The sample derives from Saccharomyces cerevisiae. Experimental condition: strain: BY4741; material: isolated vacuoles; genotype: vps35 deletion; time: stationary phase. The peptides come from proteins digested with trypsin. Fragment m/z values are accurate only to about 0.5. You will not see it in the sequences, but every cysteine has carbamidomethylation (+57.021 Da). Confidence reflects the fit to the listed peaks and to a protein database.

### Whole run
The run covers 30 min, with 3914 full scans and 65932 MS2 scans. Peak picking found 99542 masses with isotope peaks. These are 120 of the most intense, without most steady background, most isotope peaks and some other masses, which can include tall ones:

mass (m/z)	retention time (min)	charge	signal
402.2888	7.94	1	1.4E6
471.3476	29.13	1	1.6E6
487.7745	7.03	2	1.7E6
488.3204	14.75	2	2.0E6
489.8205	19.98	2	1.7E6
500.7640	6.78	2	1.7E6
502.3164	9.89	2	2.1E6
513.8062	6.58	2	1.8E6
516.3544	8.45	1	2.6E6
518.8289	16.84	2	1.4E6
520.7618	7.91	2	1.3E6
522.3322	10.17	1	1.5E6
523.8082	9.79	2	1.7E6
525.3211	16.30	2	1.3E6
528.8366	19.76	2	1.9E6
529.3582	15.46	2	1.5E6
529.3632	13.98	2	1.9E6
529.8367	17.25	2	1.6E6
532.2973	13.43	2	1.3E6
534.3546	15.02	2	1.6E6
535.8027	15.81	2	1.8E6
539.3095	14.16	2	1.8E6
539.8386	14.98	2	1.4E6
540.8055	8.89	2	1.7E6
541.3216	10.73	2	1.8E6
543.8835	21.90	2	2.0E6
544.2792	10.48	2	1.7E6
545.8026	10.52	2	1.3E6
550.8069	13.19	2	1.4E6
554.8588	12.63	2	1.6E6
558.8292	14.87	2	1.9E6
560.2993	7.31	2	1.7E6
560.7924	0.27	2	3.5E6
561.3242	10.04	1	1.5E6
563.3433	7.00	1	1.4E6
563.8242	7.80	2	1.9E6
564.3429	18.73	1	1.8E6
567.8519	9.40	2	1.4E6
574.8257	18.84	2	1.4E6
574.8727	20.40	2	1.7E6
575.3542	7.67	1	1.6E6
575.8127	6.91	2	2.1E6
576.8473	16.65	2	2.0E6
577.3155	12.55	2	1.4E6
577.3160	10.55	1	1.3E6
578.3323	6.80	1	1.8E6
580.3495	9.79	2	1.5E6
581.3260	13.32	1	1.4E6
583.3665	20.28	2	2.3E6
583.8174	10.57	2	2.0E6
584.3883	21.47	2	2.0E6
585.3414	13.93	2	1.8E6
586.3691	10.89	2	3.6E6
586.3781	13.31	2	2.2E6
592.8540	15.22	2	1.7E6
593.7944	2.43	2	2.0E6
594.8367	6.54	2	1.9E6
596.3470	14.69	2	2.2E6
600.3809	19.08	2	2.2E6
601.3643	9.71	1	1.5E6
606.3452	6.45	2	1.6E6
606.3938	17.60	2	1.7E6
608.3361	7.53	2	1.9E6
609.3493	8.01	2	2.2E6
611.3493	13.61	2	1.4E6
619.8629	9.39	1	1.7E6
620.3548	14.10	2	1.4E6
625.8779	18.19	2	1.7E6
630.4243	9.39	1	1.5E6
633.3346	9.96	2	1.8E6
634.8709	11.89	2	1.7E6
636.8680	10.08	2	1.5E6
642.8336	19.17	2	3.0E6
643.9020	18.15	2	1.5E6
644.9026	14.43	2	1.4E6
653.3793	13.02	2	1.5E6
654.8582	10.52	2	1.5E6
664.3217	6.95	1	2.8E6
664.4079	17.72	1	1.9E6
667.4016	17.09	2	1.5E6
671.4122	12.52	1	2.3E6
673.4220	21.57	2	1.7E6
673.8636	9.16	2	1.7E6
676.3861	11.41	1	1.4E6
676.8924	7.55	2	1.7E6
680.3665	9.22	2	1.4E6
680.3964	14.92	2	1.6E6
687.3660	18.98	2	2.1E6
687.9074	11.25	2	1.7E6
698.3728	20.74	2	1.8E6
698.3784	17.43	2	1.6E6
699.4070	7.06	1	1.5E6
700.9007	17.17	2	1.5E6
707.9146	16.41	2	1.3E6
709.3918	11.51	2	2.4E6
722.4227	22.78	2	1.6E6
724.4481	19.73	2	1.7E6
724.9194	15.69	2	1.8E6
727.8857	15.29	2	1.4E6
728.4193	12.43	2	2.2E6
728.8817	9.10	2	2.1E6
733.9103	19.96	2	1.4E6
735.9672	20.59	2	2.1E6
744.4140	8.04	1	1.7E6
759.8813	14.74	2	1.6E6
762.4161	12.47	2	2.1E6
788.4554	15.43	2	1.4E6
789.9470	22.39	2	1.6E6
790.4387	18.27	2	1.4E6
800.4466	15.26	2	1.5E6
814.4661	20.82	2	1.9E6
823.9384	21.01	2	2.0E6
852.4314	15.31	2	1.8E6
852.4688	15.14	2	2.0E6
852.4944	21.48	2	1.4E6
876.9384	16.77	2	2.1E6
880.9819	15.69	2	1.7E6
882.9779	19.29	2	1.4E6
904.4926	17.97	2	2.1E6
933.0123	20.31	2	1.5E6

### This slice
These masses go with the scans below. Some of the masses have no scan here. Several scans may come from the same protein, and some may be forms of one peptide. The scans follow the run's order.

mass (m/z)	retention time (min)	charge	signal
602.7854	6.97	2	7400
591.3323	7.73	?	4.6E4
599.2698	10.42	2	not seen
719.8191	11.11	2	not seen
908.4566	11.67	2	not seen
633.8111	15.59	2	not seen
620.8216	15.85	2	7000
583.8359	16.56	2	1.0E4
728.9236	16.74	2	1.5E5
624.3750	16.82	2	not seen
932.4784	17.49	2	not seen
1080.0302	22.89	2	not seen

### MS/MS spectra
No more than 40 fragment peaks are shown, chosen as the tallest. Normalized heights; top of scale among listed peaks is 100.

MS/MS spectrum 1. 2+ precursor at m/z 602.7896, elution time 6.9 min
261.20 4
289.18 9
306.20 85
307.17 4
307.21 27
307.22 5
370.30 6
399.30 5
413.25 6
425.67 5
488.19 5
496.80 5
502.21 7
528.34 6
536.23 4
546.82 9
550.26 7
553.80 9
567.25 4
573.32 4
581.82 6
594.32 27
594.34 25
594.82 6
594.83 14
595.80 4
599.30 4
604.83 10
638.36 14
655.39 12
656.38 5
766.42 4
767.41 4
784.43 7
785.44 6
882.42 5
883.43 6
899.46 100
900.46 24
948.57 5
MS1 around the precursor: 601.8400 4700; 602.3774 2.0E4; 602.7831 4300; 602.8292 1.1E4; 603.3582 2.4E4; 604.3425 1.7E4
Call: RLQEQEDMR (high, 90%)
From: Uncharacterized protein YGL082W (YGL082W, P53155)
Annotated peaks:
289.18 → y2-NH3
306.20 → y2
370.30 → a3
550.26 → y4
638.36 → b5-NH3
655.39 → b5
656.38 → b5 isotope
766.42 → b6-H2O
767.41 → b6-NH3
784.43 → b6
882.42 → b7-NH3
899.46 → b7
900.46 → b7 isotope

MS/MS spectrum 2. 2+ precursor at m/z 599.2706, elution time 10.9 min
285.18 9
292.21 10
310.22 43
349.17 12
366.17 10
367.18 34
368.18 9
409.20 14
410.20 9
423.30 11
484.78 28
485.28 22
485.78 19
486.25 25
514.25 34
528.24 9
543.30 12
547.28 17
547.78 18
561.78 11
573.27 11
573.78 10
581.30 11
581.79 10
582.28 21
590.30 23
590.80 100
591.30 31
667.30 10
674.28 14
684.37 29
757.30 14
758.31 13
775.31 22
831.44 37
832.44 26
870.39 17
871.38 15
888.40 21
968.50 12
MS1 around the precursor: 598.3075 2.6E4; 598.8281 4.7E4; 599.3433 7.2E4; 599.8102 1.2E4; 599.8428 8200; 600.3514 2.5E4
Call: NDHFCTLYK (very high, 99%)
From: Uncharacterized protein YGL082W (YGL082W, P53155)
Annotated peaks:
292.21 → y2-H2O
310.22 → y2
349.17 → b3-H2O
367.18 → b3
368.18 → b3 isotope
423.30 → y3
484.78 → y7²⁺
486.25 → a4
514.25 → b4
590.30 → p-H2O²⁺
667.30 → y5-NH3
674.28 → b5
684.37 → y5
757.30 → b6-H2O
775.31 → b6
831.44 → y6
870.39 → b7-H2O
888.40 → b7
968.50 → y7

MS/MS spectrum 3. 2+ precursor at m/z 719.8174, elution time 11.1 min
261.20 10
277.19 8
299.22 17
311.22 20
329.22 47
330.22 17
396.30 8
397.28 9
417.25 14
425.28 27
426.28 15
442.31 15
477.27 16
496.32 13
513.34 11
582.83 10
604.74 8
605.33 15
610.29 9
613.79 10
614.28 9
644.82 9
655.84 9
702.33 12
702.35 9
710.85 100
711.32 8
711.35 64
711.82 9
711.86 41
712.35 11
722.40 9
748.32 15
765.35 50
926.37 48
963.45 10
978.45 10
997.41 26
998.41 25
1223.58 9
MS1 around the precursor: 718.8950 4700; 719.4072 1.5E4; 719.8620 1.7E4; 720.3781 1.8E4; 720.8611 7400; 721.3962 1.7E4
Call: QSILACCQ(deam)ESNK (high, 90%)
From: Serine palmitoyltransferase 1 (LCB1, P25045)
Annotated peaks:
261.20 → y2
311.22 → b3-H2O
329.22 → b3
425.28 → b4-NH3
442.31 → b4
477.27 → y4
496.32 → b5-NH3
513.34 → b5
655.84 → y11²⁺
710.85 → p-H2O²⁺
748.32 → y6-H2O
926.37 → y7
997.41 → y8
1223.58 → y10

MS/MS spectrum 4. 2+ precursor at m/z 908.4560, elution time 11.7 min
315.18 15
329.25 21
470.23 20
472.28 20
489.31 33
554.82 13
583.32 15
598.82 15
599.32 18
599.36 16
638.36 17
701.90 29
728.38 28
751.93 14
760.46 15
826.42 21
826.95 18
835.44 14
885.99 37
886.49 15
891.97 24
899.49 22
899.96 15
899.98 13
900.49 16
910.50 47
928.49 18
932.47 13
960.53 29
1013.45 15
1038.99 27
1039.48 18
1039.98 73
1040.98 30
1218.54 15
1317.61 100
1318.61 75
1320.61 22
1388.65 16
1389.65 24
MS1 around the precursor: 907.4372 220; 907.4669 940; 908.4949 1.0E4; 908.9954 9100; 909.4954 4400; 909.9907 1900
Call: unknown

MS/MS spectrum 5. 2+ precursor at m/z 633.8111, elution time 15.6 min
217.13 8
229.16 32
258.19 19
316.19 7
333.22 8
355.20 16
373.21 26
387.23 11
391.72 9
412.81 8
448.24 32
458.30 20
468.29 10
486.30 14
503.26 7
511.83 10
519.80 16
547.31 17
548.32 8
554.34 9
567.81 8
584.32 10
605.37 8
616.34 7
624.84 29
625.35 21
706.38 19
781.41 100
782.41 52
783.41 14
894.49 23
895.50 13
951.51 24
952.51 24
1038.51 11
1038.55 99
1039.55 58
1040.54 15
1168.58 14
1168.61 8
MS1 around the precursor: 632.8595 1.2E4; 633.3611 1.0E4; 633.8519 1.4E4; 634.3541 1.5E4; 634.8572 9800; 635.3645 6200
Call: VESGLFSVDGEK (very high, 99%)
From: Sphingoid long chain base kinase 4 (LCB4, Q12246)
Annotated peaks:
229.16 → b2
258.19 → y2-H2O
333.22 → y3
355.20 → b4-H2O
373.21 → b4
448.24 → y4
458.30 → a5
468.29 → b5-H2O
486.30 → b5
519.80 → y10²⁺
547.31 → y5
584.32 → y11²⁺
605.37 → a6
616.34 → y6-H2O
624.84 → p-H2O²⁺
781.41 → y7
782.41 → y7 isotope
894.49 → y8
895.50 → y8 isotope
951.51 → y9
1038.55 → y10
1039.55 → y10 isotope

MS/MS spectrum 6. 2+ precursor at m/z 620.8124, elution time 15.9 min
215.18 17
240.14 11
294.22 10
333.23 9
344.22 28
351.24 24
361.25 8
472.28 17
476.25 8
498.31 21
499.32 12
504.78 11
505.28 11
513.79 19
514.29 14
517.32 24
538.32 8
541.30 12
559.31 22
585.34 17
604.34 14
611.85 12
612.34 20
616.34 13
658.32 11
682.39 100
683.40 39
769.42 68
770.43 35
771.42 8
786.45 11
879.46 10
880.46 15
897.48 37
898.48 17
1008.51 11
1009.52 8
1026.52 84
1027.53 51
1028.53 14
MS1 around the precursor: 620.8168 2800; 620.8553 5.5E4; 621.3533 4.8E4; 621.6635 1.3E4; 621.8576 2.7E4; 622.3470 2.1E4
Call: TIEQSPSFGKF (very high, 99%)
From: ATP synthase subunit gamma, mitochondrial (ATP3, P38077)
Annotated peaks:
215.18 → b2
294.22 → y2
333.23 → y3-H2O
344.22 → b3
351.24 → y3
472.28 → b4
498.31 → y4
513.79 → y9²⁺
538.32 → b10²⁺
541.30 → b5-H2O
559.31 → b5
585.34 → y5
611.85 → p-H2O²⁺
682.39 → y6
683.40 → y6 isotope
769.42 → y7
770.43 → y7 isotope
879.46 → y8-H2O
880.46 → y8-NH3
897.48 → y8
898.48 → y8 isotope
1008.51 → y9-H2O
1026.52 → y9
1027.53 → y9 isotope

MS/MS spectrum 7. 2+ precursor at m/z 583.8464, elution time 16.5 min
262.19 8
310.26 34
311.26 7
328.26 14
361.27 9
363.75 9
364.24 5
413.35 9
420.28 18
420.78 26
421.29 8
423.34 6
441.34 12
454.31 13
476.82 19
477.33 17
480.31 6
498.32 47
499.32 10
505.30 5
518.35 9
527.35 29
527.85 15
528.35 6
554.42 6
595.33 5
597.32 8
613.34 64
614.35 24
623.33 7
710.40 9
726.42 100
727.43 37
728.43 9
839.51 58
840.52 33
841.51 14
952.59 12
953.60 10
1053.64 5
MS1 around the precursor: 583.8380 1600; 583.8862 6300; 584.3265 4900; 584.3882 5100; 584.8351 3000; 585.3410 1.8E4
Call: LTLLIDHVSR (very high, 99%)
From: Sphingoid long chain base kinase 4 (LCB4, Q12246)
Annotated peaks:
262.19 → y2
310.26 → b3-H2O
328.26 → b3
361.27 → y3
363.75 → y6²⁺
413.35 → a4
420.28 → y7²⁺
423.34 → b4-H2O
441.34 → b4
476.82 → y8²⁺
480.31 → y4-H2O
498.32 → y4
499.32 → y4 isotope
518.35 → y9-H2O²⁺
527.35 → y9²⁺
554.42 → b5
595.33 → y5-H2O
613.34 → y5
614.35 → y5 isotope
726.42 → y6
727.43 → y6 isotope
839.51 → y7
840.52 → y7 isotope
952.59 → y8
1053.64 → y9

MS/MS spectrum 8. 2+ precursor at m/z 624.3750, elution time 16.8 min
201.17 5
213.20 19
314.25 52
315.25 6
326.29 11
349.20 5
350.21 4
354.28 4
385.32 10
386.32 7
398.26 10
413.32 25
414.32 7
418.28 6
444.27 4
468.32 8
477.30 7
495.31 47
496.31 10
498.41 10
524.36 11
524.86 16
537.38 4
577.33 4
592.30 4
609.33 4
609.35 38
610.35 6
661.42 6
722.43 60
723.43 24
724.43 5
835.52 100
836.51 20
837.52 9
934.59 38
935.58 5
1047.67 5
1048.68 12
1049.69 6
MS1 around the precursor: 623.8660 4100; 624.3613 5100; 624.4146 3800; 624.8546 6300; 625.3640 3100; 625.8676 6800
Call: SILVIINPHGGK (very high, 99%)
From: Sphingoid long chain base kinase 4 (LCB4, Q12246)
Annotated peaks:
201.17 → b2
314.25 → b3
385.32 → a4
398.26 → y4
413.32 → b4
414.32 → b4 isotope
418.28 → y8²⁺
477.30 → y5-H2O
495.31 → y5
496.31 → y5 isotope
498.41 → a5
524.36 → y10²⁺
592.30 → y6-NH3
609.35 → y6
610.35 → y6 isotope
722.43 → y7
723.43 → y7 isotope
835.52 → y8
836.51 → y8 isotope
934.59 → y9
935.58 → y9 isotope
1047.67 → y10

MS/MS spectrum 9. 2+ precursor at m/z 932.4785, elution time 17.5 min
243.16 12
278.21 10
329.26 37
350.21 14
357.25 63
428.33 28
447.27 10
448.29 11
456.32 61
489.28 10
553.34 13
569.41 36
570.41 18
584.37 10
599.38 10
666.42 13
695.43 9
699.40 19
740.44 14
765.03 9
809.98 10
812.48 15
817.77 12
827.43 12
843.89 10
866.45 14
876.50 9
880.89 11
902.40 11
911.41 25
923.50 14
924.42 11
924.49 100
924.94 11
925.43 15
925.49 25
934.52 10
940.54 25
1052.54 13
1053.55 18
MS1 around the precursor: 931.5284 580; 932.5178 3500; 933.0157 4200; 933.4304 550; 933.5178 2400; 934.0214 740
Call: LSGVVLNEQPEYSAVMK (very high, 99%)
From: Alcohol O-acetyltransferase 1 (ATF1, P40353)
Annotated peaks:
278.21 → y2
329.26 → a4
357.25 → b4
428.33 → a5
448.29 → y4
456.32 → b5
569.41 → b6
570.41 → b6 isotope
666.42 → b7-NH3
812.48 → b8
827.43 → y7
924.49 → y8
940.54 → b9
1052.54 → y9

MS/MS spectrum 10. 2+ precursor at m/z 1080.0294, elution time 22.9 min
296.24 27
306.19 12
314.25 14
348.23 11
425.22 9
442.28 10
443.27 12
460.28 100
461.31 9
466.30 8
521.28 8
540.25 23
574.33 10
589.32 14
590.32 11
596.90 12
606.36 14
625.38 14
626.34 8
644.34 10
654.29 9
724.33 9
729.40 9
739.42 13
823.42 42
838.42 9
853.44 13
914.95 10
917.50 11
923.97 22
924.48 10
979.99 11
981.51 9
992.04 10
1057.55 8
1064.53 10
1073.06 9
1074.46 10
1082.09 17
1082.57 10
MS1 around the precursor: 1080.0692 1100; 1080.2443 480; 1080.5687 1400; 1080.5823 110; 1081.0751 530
Call: ISIFYNDPVSSLSFEPSEK (high, 90%)
From: ATP synthase subunit gamma, mitochondrial (ATP3, P38077)
Annotated peaks:
296.24 → b3-H2O
314.25 → b3
442.28 → y4-H2O
443.27 → b4-H2O or y4-NH3
460.28 → y4
461.31 → b4
589.32 → y5
606.36 → b5-H2O
823.42 → y7
853.44 → b7
979.99 → y17²⁺

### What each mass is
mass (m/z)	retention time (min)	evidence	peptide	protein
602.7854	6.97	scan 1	RLQEQEDMR	YGL082W
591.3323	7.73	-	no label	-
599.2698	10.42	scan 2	NDHFCTLYK	YGL082W
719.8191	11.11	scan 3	QSILACCQ(deam)ESNK	LCB1
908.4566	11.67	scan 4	no label	-
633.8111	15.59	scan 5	VESGLFSVDGEK	LCB4
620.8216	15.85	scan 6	TIEQSPSFGKF	ATP3
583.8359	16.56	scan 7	LTLLIDHVSR	LCB4
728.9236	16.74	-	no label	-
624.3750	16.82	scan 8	SILVIINPHGGK	LCB4
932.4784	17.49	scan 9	LSGVVLNEQPEYSAVMK	ATF1
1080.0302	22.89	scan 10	ISIFYNDPVSSLSFEPSEK	ATP3

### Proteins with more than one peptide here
- Scans 1 and 2: 2 peptides of Uncharacterized protein YGL082W (YGL082W, P53155). These scans cover residues 214-222 and 318-326 of its 381 residues.
- Scans 5, 7 and 8: 3 peptides of Sphingoid long chain base kinase 4 (LCB4, Q12246). These scans cover residues 187-196, 228-239 and 581-592 of its 624 residues.
- Scans 6 and 10: 2 peptides of ATP synthase subunit gamma, mitochondrial (ATP3, P38077). These scans cover residues 195-213 and 220-230 of its 311 residues.